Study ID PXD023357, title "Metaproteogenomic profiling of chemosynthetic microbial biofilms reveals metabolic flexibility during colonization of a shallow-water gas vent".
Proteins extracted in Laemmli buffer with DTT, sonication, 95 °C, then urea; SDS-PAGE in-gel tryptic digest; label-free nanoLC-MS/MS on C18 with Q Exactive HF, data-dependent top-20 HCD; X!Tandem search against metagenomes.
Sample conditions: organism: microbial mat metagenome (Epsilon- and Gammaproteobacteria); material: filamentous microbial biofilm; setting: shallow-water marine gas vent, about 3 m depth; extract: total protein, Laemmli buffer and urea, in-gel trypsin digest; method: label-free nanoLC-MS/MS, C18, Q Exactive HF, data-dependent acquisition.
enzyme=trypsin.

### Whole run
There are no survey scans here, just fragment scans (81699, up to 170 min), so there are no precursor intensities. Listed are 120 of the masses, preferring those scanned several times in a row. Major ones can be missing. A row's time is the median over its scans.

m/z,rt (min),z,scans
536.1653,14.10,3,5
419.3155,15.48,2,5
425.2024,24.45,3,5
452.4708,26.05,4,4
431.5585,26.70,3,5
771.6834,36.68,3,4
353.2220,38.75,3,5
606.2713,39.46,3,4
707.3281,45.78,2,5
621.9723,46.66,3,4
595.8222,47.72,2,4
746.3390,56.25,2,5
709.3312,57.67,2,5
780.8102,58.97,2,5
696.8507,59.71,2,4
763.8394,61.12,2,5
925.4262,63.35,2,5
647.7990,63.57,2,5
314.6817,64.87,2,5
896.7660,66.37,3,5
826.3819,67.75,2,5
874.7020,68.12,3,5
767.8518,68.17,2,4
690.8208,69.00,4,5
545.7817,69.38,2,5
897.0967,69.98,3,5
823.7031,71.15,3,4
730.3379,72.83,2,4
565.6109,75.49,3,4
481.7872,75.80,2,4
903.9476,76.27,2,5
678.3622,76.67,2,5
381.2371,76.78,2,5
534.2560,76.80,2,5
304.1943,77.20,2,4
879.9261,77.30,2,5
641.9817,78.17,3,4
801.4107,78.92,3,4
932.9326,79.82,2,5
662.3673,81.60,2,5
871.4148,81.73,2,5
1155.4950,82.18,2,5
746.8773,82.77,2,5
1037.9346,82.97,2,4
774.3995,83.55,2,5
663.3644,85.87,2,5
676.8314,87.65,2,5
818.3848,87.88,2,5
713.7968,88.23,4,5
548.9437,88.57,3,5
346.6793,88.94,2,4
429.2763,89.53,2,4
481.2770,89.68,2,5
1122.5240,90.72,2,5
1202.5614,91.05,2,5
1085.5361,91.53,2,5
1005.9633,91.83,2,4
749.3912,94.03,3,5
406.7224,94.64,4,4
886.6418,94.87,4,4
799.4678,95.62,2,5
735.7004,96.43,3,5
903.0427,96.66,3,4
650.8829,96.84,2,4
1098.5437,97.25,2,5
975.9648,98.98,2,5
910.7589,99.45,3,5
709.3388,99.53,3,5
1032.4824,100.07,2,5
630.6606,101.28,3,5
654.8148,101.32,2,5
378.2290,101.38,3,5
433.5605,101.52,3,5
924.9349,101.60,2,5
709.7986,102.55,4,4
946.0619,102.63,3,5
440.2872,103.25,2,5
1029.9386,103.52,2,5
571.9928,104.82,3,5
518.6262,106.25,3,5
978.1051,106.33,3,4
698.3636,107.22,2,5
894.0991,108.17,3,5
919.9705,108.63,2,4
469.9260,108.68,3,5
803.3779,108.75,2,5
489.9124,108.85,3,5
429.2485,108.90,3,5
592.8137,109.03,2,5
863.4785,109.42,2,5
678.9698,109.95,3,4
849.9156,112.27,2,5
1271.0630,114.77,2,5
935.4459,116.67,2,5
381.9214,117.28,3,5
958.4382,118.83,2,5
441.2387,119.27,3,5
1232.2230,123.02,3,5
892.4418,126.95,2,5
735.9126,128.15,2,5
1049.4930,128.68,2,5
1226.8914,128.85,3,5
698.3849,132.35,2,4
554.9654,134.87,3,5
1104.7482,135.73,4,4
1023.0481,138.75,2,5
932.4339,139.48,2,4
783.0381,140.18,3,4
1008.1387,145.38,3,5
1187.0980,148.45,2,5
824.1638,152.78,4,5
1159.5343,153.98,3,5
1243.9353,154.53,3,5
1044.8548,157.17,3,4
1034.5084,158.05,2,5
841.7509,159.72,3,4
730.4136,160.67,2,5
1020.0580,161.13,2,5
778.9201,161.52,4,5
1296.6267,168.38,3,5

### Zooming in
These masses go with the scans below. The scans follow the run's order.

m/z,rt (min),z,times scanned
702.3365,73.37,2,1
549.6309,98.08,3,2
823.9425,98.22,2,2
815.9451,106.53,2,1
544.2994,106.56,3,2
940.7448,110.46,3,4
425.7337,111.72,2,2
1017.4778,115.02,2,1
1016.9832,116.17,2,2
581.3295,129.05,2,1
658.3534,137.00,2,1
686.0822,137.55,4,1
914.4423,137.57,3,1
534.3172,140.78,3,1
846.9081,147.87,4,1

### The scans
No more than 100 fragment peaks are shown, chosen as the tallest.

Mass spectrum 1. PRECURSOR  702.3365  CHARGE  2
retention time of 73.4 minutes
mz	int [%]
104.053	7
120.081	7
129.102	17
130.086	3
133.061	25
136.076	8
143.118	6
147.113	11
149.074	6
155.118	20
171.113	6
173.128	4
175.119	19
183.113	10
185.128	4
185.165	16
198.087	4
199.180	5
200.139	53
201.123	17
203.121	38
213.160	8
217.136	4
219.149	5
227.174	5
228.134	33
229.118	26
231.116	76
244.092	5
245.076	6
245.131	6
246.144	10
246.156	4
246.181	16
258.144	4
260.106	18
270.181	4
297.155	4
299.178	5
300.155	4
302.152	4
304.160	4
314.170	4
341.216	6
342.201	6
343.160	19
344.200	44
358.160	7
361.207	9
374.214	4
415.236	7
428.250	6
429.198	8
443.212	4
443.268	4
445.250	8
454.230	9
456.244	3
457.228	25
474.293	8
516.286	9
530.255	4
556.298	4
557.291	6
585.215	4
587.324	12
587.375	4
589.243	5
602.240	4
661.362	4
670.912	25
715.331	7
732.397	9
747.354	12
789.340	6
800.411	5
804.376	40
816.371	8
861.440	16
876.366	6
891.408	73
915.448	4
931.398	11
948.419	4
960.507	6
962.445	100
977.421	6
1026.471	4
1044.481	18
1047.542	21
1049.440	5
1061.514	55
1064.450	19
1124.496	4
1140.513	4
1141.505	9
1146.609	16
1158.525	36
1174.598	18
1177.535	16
Peak labels:
mz,ion
133.061,y1
246.144,y2
948.419,y8
1061.514,y9
228.134,b3
343.160,b4
456.244,b5
557.291,b6
800.411,b8
915.448,b9
1044.481,b10
1158.525,b11
229.118,y2-17
931.398,y8-17
1026.471,b10-18
1140.513,b11-18
1141.505,b11-17
200.139,a3
428.250,a5
342.201,int LDL
Rank 1: GGLDLTKDDENIN (99%)

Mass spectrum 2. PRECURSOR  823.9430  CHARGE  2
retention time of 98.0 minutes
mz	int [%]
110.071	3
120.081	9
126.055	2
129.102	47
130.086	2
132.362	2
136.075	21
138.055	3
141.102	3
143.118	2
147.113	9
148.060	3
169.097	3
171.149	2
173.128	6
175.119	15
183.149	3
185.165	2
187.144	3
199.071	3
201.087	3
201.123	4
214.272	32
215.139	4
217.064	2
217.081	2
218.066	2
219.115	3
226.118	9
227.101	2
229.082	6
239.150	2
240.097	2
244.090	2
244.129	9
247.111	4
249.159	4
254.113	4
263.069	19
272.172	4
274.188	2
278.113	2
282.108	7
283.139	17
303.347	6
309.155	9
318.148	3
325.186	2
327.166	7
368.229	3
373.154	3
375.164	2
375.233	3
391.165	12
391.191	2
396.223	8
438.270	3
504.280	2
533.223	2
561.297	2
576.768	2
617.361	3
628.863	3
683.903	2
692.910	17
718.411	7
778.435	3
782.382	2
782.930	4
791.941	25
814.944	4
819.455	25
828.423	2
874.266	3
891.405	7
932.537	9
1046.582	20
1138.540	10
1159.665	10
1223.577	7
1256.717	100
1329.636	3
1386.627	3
Peak labels:
mz,ion
175.119,y1
274.188,y2
375.233,y3
504.280,y4
617.361,y5
718.411,y6
819.455,y7
932.537,y8
1046.582,y9
1159.665,y10
1256.717,y11
628.863,y11(2+)
692.910,y12(2+)
263.069,b2
391.165,b3
828.423,b7
683.903,y12-18(2+)
199.071,b2-64
327.166,b3-64
373.154,b3-18
791.941,parent-64(2+)
173.128,int TV-28
187.144,int IT-28
201.123,int TV
215.139,int IT
244.129,int DK
325.186,int PLN
438.270,int PLNI
Rank 1: M(+15.99)DKPLNITTIETVR (99%)

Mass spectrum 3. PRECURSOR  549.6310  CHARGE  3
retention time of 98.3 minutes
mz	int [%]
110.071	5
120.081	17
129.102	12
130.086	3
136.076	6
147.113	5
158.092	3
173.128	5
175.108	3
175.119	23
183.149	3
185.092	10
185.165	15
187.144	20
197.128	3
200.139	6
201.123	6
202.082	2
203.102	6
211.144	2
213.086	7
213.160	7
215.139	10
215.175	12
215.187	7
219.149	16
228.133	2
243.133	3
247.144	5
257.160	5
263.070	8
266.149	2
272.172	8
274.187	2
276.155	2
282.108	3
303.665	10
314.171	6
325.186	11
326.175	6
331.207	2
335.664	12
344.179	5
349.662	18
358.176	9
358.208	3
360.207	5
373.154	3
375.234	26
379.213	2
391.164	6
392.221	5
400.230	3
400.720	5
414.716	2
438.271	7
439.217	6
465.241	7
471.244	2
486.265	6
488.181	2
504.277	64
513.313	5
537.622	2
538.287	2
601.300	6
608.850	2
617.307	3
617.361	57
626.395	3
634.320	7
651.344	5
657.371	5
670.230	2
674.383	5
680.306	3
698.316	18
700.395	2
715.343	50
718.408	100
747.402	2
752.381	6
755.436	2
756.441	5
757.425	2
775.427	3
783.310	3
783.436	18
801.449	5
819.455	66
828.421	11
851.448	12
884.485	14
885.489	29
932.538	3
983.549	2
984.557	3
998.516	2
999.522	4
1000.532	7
Same neutral mass as scan 2, at another charge and at about the same time. Shared peaks include that scan's y1, y2, y3, y4, y5, y6, y7 and y8.
Peak labels:
mz,ion
175.119,y1
274.187,y2
375.234,y3
504.277,y4
617.361,y5
718.408,y6
819.455,y7
932.538,y8
263.070,b2
391.164,b3
601.300,b5
715.343,b6
358.176,b6(2+)
828.421,b7
414.716,b7(2+)
465.241,b8(2+)
158.092,y1-17
257.160,y2-17
358.208,y3-17
486.265,y4-18
700.395,y6-18
801.449,y7-18
373.154,b3-18
651.344,b6-64
698.316,b6-17
349.662,b6-17(2+)
173.128,int TV-28
175.108,int TT-28
183.149,int PL-28
185.092,int TT-18
187.144,int IT-28
197.128,int IT-18
200.139,int LN-28
201.123,int TV
203.102,int TT
211.144,int PL
215.139,int IT
228.133,int LN
243.133,int IE
325.186,int PLN
344.179,int TIE
438.271,int PLNI
Rank 1: M(+15.99)DKPLNITTIETVR (99%)

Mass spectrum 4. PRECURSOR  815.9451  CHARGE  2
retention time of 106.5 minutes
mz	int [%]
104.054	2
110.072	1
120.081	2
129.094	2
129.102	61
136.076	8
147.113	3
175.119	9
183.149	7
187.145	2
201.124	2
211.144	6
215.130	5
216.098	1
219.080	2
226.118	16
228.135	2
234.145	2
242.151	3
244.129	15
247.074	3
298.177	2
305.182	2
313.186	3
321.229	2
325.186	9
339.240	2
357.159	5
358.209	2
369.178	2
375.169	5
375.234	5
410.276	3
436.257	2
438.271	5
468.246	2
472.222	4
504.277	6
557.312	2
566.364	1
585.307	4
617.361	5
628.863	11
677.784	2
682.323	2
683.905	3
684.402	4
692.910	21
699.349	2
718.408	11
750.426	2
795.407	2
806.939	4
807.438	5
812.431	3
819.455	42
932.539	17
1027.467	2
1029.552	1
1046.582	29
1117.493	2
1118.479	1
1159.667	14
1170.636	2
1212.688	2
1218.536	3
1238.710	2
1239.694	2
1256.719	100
Relative to scan 3, this peptide measures about 16.00 Da lighter. The peaks in common include scan 3's y1, y3, y4, y5, y6, y7 and y8. Shifted by that mass: that scan's b2 to 247.074, b3 to 375.169, b5 to 585.307, b6 to 699.349, b7 to 812.431.
Peak labels:
mz,ion
175.119,y1
375.234,y3
504.277,y4
617.361,y5
718.408,y6
819.455,y7
932.539,y8
1046.582,y9
1159.667,y10
1256.719,y11
628.863,y11(2+)
692.910,y12(2+)
750.426,y13(2+)
247.074,b2
375.169,b3
472.222,b4
585.307,b5
699.349,b6
812.431,b7
358.209,y3-17
1029.552,y9-17
1238.710,y11-18
1239.694,y11-17
683.905,y12-18(2+)
684.402,y12-17(2+)
357.159,b3-18
682.323,b6-17
795.407,b7-17
219.080,a2
557.312,a5
806.939,parent-18(2+)
807.438,parent-17(2+)
183.149,int PL-28
201.124,int TV
211.144,int PL
228.135,int LN
244.129,int DK
325.186,int PLN
339.240,int KPL
438.271,int PLNI
104.054,immonium M
Rank 1: MDKPLNITTIETVR (99%)

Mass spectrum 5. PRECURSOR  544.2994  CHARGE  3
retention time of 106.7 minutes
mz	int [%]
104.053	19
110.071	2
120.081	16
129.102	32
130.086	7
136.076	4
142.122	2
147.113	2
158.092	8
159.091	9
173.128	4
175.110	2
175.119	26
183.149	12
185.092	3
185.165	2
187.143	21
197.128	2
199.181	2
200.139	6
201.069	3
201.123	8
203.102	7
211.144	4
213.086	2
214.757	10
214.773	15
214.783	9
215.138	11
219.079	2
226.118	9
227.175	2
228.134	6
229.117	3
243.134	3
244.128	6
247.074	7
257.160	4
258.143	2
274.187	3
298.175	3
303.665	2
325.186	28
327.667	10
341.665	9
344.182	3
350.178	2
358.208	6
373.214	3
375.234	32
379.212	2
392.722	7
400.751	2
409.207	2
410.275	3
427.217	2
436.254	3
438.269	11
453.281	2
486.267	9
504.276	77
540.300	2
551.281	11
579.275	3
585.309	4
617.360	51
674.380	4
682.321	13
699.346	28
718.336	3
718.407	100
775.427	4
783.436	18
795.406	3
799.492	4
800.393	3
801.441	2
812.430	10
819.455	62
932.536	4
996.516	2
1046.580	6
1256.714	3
The same neutral mass as scan 4, at another charge and at about the same time. Recurring here: scan 4's y3, y4, y5, y6, y7, y8, y9 and y11.
Peak labels:
mz,ion
175.119,y1
274.187,y2
375.234,y3
504.276,y4
617.360,y5
718.407,y6
819.455,y7
932.536,y8
1046.580,y9
1256.714,y11
247.074,b2
585.309,b5
699.346,b6
350.178,b6(2+)
812.430,b7
158.092,y1-17
257.160,y2-17
358.208,y3-17
486.267,y4-18
244.128,y4-17(2+)
801.441,y7-18
682.321,b6-17
341.665,b6-17(2+)
795.406,b7-17
996.516,b9-18
219.079,a2
173.128,int TV-28
183.149,int PL-28
185.092,int TT-18
187.143,int IT-28
197.128,int IT-18
200.139,int LN-28
201.123,int TV
203.102,int TT
211.144,int PL
215.138,int IT
228.134,int LN
243.134,int IE
325.186,int PLN
344.182,int TIE
438.269,int PLNI
453.281,int KPLN
104.053,immonium M
Rank 1: MDKPLNITTIETVR (99%)

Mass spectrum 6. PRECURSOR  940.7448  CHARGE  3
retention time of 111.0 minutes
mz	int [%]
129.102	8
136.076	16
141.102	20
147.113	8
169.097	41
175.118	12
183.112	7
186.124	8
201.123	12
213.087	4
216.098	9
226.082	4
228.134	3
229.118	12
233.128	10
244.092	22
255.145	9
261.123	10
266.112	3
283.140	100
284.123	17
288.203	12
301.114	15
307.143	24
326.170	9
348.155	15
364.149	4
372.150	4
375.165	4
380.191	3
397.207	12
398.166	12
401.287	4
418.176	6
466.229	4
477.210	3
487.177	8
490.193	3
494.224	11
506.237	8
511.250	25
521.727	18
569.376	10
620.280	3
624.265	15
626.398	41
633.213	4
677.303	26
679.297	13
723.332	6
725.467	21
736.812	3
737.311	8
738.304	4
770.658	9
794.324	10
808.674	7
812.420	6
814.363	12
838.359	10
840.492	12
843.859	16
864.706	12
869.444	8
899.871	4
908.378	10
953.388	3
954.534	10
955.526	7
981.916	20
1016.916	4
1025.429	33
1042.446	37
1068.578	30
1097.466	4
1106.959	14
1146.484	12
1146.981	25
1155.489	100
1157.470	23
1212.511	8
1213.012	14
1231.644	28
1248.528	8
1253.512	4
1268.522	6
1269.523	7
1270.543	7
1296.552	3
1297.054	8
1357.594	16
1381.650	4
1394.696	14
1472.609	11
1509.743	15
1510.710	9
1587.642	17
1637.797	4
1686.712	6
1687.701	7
Peak labels:
mz,ion
147.113,y1
307.143,y2
506.237,y4
620.280,y5
677.303,y6
814.363,y7
1042.446,y10
521.727,y10(2+)
1157.470,y11
1357.594,y13
679.297,y13(2+)
1472.609,y14
736.812,y14(2+)
1587.642,y15
794.324,y15(2+)
1686.712,y16
843.859,y16(2+)
908.378,y17(2+)
981.916,y18(2+)
1025.429,y19(2+)
1106.959,y20(2+)
1155.489,y21(2+)
1212.511,y22(2+)
1296.552,y24(2+)
864.706,y24(3+)
229.118,b2
326.170,b3
397.207,b4
511.250,b5
129.102,y1-18
418.176,y3-17
899.871,y17-17(2+)
1016.916,y19-17(2+)
1146.484,y21-18(2+)
1146.981,y21-17(2+)
494.224,b5-17
1248.528,b24-18(2+)
201.123,a2
141.102,int PA-28
169.097,int PA
213.087,int DP
233.128,int PY-28
261.123,int PY
283.140,int PAN
284.123,int DPA
348.155,int PYS
364.149,int SFE
375.165,int NPY
380.191,int PANP
398.166,int DPAN
624.265,int PYSFE
723.332,int PYSFEV
136.076,immonium Y
1213.012,y22(2+) iso1
1297.054,y24(2+) iso1
1687.701,y16 iso1
Rank 1: LDPANPYSFEVDDSIDGGNHGNAQC(+57.02)K (99%)

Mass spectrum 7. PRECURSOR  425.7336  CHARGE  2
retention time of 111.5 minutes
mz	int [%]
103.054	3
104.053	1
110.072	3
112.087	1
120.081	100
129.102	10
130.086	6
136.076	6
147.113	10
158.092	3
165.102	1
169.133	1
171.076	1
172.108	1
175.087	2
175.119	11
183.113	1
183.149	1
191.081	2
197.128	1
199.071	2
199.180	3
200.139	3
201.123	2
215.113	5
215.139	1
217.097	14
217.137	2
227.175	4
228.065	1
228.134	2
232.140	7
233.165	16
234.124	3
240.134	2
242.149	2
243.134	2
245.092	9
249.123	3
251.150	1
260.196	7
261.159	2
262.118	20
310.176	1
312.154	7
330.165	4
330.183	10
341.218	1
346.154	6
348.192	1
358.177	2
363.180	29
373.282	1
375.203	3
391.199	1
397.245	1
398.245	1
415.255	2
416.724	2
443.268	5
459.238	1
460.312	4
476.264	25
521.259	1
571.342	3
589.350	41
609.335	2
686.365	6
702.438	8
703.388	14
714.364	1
Peak labels:
mz,ion
175.119,y1
232.140,y2
363.180,y3
476.264,y4
589.350,y5
703.388,y6
262.118,b2
375.203,b3
158.092,y1-17
215.113,y2-17
346.154,y3-17
459.238,y4-17
686.365,y6-17
245.092,b2-17
358.177,b3-17
234.124,a2
416.724,parent-18(2+)
199.180,int LL-28
200.139,int NL-28
227.175,int LL
228.134,int NL
341.218,int NLL
104.053,immonium M
112.087,immonium R-17
120.081,immonium F
Rank 1: FNLLMGR (95%)

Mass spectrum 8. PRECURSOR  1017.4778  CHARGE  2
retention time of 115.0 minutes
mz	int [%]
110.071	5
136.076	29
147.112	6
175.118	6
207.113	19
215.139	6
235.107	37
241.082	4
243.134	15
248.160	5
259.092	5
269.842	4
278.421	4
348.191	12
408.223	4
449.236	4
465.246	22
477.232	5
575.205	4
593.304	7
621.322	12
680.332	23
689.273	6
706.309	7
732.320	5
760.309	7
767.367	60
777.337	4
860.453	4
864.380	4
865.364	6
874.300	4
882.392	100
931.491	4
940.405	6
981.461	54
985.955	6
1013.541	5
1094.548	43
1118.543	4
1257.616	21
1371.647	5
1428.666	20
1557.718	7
Peak labels:
mz,ion
147.112,y1
408.223,y4
465.246,y5
593.304,y6
680.332,y7
767.367,y8
882.392,y9
981.461,y10
1094.548,y11
1257.616,y12
1371.647,y13
1428.666,y14
1557.718,y15
235.107,b2
348.191,b3
477.232,b4
777.337,b7
940.405,b8
864.380,y9-18
865.364,y9-17
760.309,b7-17
207.113,a2
449.236,a4
215.139,int IE-28
241.082,int EE-18
243.134,int IE
259.092,int EE
136.076,immonium Y
Rank 1: YAIEEGNYLVN(+0.98)SSQGGGFK (50%) or YALEEGNYLVN(+0.98)SSQGGGFK (50%)
Leucine and isoleucine cannot be told apart here.

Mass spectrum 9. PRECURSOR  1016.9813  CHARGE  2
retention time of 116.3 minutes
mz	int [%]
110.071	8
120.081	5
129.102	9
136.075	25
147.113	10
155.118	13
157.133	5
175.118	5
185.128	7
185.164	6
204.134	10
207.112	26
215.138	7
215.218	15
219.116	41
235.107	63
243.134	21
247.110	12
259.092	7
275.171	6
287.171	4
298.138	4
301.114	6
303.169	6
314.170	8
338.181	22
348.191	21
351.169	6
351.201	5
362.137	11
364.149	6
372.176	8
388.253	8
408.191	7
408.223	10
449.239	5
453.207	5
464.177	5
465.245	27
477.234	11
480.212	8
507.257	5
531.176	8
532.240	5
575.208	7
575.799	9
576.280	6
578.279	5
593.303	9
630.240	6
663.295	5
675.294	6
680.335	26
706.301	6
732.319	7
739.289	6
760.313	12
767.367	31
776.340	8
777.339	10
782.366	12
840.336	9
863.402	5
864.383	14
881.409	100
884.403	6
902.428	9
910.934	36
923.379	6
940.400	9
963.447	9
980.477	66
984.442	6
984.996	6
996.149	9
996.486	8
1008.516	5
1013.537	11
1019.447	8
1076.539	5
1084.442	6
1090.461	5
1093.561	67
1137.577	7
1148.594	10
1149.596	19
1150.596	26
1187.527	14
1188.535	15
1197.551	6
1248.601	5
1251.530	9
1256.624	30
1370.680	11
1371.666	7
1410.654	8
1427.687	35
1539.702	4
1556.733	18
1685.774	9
Peak labels:
mz,ion
147.113,y1
351.201,y3
408.223,y4
465.245,y5
593.303,y6
680.335,y7
767.367,y8
881.409,y9
980.477,y10
1093.561,y11
1256.624,y12
1427.687,y14
1556.733,y15
1685.774,y16
235.107,b2
348.191,b3
477.234,b4
663.295,b6
777.339,b7
940.400,b8
129.102,y1-18
576.280,y6-17
863.402,y9-18
864.383,y9-17
963.447,y10-17
1076.539,y11-17
1410.654,y14-17
1539.702,y15-17
760.313,b7-17
923.379,b8-17
207.112,a2
449.239,a4
157.133,int AI-28
185.128,int AI
215.138,int IE-28
243.134,int IE
259.092,int EE
301.114,int EGN
314.170,int AIE
372.176,int IEE
464.177,int EGNY
120.081,immonium F
136.075,immonium Y
Rank 1: YAIEEGNYLVNSSQGGGFK (50%) or YALEEGNYLVNSSQGGGFK (50%)
Leucine and isoleucine cannot be told apart here.

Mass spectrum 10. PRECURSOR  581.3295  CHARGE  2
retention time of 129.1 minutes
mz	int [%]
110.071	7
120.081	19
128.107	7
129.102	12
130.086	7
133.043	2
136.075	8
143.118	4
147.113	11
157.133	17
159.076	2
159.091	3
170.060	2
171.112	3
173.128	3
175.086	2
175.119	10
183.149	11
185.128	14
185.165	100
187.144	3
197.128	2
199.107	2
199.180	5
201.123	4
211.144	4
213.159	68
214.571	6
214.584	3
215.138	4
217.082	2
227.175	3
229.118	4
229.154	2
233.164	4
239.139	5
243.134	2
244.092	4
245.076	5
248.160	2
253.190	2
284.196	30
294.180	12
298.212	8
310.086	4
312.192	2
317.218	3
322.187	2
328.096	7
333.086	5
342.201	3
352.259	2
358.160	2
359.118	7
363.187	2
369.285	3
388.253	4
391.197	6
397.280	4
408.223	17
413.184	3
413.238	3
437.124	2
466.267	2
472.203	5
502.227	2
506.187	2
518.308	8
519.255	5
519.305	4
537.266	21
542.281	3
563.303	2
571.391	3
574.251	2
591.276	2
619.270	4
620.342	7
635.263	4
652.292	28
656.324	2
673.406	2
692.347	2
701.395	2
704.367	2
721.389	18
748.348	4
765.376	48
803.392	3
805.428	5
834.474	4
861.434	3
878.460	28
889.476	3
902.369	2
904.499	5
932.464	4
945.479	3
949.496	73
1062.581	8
Peak labels:
mz,ion
147.113,y1
294.180,y2
408.223,y3
537.266,y4
652.292,y5
765.376,y6
878.460,y7
949.496,y8
1062.581,y9
213.159,b2
284.196,b3
397.280,b4
129.102,y1-18
130.086,y1-17
391.197,y3-17
519.255,y4-18
635.263,y5-17
748.348,y6-17
861.434,y7-17
932.464,y8-17
185.165,a2
369.285,a4
157.133,int LA-28
185.128,int LA
199.180,int LL-28
201.123,int LD-28
217.082,int DE-28
227.175,int LL
229.118,int LD
244.092,int EN
245.076,int DE
298.212,int LAL
342.201,int LLD
358.160,int LDE
359.118,int DEN
413.238,int ALLD
472.203,int LDEN
506.187,int DENF
120.081,immonium F
Rank 1: VLALLDENFK (99%)

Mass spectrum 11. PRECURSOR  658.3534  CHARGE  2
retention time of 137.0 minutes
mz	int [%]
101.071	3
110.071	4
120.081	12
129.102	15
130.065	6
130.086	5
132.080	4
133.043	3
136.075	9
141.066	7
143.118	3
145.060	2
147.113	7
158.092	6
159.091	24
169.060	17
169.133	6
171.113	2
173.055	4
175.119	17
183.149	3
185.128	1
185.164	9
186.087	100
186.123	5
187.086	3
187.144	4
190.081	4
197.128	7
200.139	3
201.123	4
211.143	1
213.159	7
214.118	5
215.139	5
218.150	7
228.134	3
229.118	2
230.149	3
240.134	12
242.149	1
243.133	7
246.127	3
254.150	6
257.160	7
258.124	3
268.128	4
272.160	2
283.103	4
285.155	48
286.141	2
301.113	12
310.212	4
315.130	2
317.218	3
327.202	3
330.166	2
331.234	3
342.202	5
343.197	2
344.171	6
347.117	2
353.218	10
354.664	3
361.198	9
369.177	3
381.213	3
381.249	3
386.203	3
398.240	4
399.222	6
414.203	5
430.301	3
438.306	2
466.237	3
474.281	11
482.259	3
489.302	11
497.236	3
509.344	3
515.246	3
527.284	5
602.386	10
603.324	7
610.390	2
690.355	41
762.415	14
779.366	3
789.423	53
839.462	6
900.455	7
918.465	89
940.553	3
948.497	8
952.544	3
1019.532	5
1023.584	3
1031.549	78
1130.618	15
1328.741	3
Peak labels:
mz,ion
175.119,y1
361.198,y2
474.281,y3
603.324,y4
690.355,y5
789.423,y6
918.465,y7
1031.549,y8
1130.618,y9
186.087,b2
285.155,b3
398.240,b4
527.284,b5
344.171,y2-17
900.455,y7-18
169.060,b2-17
268.128,b3-17
381.213,b4-17
158.092,a2
257.160,a3
185.164,int VL-28
186.123,int NV-28
201.123,int EV-28
213.159,int VL
214.118,int NV
215.139,int LE-28
229.118,int EV
243.133,int LE
327.202,int NVL
330.166,int SEL
342.202,int VLE
159.091,immonium W
Rank 1: ANVLEVSELWR (99%)

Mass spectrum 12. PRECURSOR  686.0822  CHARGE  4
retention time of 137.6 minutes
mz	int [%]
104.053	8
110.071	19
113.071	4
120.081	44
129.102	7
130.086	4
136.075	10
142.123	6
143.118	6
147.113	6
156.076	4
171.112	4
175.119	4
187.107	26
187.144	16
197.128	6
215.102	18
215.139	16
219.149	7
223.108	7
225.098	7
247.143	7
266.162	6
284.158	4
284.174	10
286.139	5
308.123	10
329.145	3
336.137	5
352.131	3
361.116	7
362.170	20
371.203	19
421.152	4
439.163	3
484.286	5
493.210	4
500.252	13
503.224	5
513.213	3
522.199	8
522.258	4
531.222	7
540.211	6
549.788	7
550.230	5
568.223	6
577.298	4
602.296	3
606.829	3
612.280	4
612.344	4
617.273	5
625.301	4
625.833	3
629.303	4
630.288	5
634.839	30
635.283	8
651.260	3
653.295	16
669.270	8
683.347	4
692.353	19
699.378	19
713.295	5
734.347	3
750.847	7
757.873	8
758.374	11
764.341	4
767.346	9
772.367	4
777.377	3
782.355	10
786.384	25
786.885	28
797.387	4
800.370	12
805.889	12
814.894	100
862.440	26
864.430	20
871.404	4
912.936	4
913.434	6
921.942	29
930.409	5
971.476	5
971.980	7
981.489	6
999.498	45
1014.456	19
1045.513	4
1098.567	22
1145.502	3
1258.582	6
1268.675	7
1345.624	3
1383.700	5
Peak labels:
mz,ion
147.113,y1
284.174,y2
371.203,y3
484.286,y4
612.344,y5
699.378,y6
862.440,y7
999.498,y8
500.252,y8(2+)
1098.567,y9
549.788,y9(2+)
1268.675,y11
634.839,y11(2+)
1383.700,y12
692.353,y12(2+)
757.873,y13(2+)
786.384,y14(2+)
814.894,y15(2+)
864.430,y16(2+)
921.942,y17(2+)
971.476,y18(2+)
215.139,b2
522.258,b5
653.295,b6
800.370,b7
1014.456,b9
129.102,y1-18
130.086,y1-17
266.162,y2-18
981.489,y8-18
625.833,y11-18(2+)
683.347,y12-18(2+)
777.377,y14-18(2+)
805.889,y15-18(2+)
912.936,y17-18(2+)
913.434,y17-17(2+)
197.128,b2-18
284.158,b3-18
635.283,b6-18
782.355,b7-18
187.144,a2
625.301,a6
772.367,a7
143.118,int GL-28
171.112,int GL
187.107,int VD-28
215.102,int VD
219.149,int FV-28
225.098,int SH
247.143,int FV
286.139,int DGL
308.123,int SYG
329.145,int DVGG
336.137,int GMF
352.131,int YGM
361.116,int GGMD
362.170,int FVD
439.163,int SYGM
493.210,int MFVD
104.053,immonium M
110.071,immonium H
120.081,immonium F
136.075,immonium Y
758.374,y13(2+) iso1
786.885,y14(2+) iso1
971.980,y18(2+) iso1
Rank 1: ITSYGMFVDVGGMDGLVHYSQISHK (99%)

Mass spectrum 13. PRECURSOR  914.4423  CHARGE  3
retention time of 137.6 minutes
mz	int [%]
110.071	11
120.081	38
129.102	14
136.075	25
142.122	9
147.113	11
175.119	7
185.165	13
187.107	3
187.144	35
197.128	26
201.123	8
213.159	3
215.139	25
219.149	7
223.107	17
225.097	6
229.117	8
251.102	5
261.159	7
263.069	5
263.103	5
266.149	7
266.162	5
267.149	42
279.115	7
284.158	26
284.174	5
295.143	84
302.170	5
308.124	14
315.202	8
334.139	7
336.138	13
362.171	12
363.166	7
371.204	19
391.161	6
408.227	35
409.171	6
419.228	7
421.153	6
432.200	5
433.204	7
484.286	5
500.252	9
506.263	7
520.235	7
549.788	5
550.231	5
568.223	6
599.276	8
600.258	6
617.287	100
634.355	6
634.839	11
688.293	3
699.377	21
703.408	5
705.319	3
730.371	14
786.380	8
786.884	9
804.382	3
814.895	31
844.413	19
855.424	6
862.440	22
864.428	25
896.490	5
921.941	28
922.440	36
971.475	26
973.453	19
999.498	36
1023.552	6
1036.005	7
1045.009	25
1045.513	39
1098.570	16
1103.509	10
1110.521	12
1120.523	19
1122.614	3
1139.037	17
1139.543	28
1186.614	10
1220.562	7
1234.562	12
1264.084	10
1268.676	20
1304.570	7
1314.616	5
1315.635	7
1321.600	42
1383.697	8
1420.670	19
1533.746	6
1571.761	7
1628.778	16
The same neutral mass as scan 12, at another charge and at about the same time. Recurring here: that scan's y11, y11(2+), y12, y14(2+), y15(2+), y16(2+), y17(2+) and y18(2+).
Peak labels:
mz,ion
147.113,y1
284.174,y2
371.204,y3
484.286,y4
699.377,y6
862.440,y7
999.498,y8
500.252,y8(2+)
1098.570,y9
549.788,y9(2+)
1268.676,y11
634.839,y11(2+)
1383.697,y12
1571.761,y14
786.380,y14(2+)
1628.778,y15
814.895,y15(2+)
864.428,y16(2+)
921.941,y17(2+)
971.475,y18(2+)
1045.009,y19(2+)
1110.521,y20(2+)
1139.037,y21(2+)
1220.562,y22(2+)
1264.084,y23(2+)
1314.616,y24(2+)
215.139,b2
302.170,b3
129.102,y1-18
266.162,y2-18
855.424,y16-18(2+)
1036.005,y19-18(2+)
197.128,b2-18
284.158,b3-18
187.144,a2
185.165,int LV-28
201.123,int IS
213.159,int LV
223.107,int SY-28
225.097,int SH
251.102,int SY
279.115,int MF
308.124,int SYG
336.138,int GMF
362.171,int FVD
409.171,int TSYG
110.071,immonium H
120.081,immonium F
136.075,immonium Y
786.884,y14(2+) iso1
922.440,y17(2+) iso1
1045.513,y19(2+) iso1
1139.543,y21(2+) iso1
Rank 1: ITSYGMFVDVGGMDGLVHYSQISHK (99%)

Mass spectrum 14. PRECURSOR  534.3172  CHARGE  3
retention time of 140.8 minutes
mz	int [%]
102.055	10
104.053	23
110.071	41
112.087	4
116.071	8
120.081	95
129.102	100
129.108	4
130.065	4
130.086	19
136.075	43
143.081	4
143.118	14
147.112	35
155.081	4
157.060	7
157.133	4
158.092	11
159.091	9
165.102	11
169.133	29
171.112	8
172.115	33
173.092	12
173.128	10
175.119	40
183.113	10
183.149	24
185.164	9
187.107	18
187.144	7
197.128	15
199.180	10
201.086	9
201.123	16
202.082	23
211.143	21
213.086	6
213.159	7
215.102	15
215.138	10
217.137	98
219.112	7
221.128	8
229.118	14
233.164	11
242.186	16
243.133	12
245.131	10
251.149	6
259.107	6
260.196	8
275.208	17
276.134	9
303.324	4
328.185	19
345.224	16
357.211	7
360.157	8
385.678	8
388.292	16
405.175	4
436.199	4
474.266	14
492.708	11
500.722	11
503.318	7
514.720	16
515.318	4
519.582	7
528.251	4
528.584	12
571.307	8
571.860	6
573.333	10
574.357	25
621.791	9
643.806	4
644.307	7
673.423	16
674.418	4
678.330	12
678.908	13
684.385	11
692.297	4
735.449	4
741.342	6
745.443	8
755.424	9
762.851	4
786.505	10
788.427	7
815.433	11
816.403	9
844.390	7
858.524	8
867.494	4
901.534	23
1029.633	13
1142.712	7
Peak labels:
mz,ion
147.112,y1
275.208,y2
388.292,y3
503.318,y4
574.357,y5
673.423,y6
786.505,y7
901.534,y8
1029.633,y9
515.318,y9(2+)
1142.712,y10
571.860,y10(2+)
678.908,y12(2+)
735.449,y13(2+)
245.131,b2
360.157,b3
815.433,b7
129.102,y1-18
130.086,y1-17
217.137,a2
328.185,int IDV
357.211,int LKD
104.053,immonium M
Rank 1: MIDVLKDIVADIKK (99%)

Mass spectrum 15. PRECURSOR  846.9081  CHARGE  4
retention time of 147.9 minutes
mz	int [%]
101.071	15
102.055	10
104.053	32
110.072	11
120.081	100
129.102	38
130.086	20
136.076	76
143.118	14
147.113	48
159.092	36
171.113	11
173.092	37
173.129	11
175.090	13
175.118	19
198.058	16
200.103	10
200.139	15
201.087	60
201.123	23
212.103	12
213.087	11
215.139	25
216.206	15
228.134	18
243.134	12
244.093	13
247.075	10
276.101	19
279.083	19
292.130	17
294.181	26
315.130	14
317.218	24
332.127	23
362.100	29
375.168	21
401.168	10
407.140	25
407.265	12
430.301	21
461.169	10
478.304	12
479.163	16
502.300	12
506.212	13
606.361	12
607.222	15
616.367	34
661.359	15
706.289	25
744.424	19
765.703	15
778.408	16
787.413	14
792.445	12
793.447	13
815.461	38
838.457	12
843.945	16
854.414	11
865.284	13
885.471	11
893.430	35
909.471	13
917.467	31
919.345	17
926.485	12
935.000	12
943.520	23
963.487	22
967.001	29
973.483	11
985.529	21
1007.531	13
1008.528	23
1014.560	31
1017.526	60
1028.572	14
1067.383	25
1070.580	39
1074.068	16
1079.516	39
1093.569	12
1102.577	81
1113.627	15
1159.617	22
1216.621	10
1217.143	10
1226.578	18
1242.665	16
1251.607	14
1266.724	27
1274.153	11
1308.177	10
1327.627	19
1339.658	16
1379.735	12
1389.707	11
Peak labels:
mz,ion
147.113,y1
317.218,y3
430.301,y4
616.367,y6
744.424,y7
815.461,y8
1159.617,y22(2+)
1217.143,y23(2+)
1389.707,y26(2+)
201.087,b2
332.127,b3
479.163,b4
607.222,b5
706.289,b6
1067.383,b9
129.102,y1-18
130.086,y1-17
173.092,a2
315.130,int QGE
362.100,int MDD
375.168,int M(+15.99)QV
401.168,int DDIG
407.140,int MM(+15.99)Q
461.169,int VMDD
506.212,int MM(+15.99)QV
101.071,immonium Q
102.055,immonium E
104.053,immonium M
110.072,immonium H
Rank 1: AEMM(+15.99)QVMDDIGLTVMLGHHE(+14.02)VAMAQGEIGIK (30%)

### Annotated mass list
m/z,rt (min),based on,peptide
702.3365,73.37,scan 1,GGLDLTKDDENIN
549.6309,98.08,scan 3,M(+15.99)DKPLNITTIETVR
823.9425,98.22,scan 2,M(+15.99)DKPLNITTIETVR
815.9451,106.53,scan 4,MDKPLNITTIETVR
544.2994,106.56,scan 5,MDKPLNITTIETVR
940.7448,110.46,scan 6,LDPANPYSFEVDDSIDGGNHGNAQC(+57.02)K
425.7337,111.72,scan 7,FNLLMGR
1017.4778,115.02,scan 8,YAIEEGNYLVN(+0.98)SSQGGGFK (I or L uncertain)
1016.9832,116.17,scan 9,YAIEEGNYLVNSSQGGGFK (I or L uncertain)
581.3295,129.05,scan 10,VLALLDENFK
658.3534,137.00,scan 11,ANVLEVSELWR
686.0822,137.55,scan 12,ITSYGMFVDVGGMDGLVHYSQISHK
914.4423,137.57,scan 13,ITSYGMFVDVGGMDGLVHYSQISHK
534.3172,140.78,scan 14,MIDVLKDIVADIKK
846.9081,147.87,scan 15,AEMM(+15.99)QVMDDIGLTVMLGHHE(+14.02)VAMAQGEIGIK (only a guess)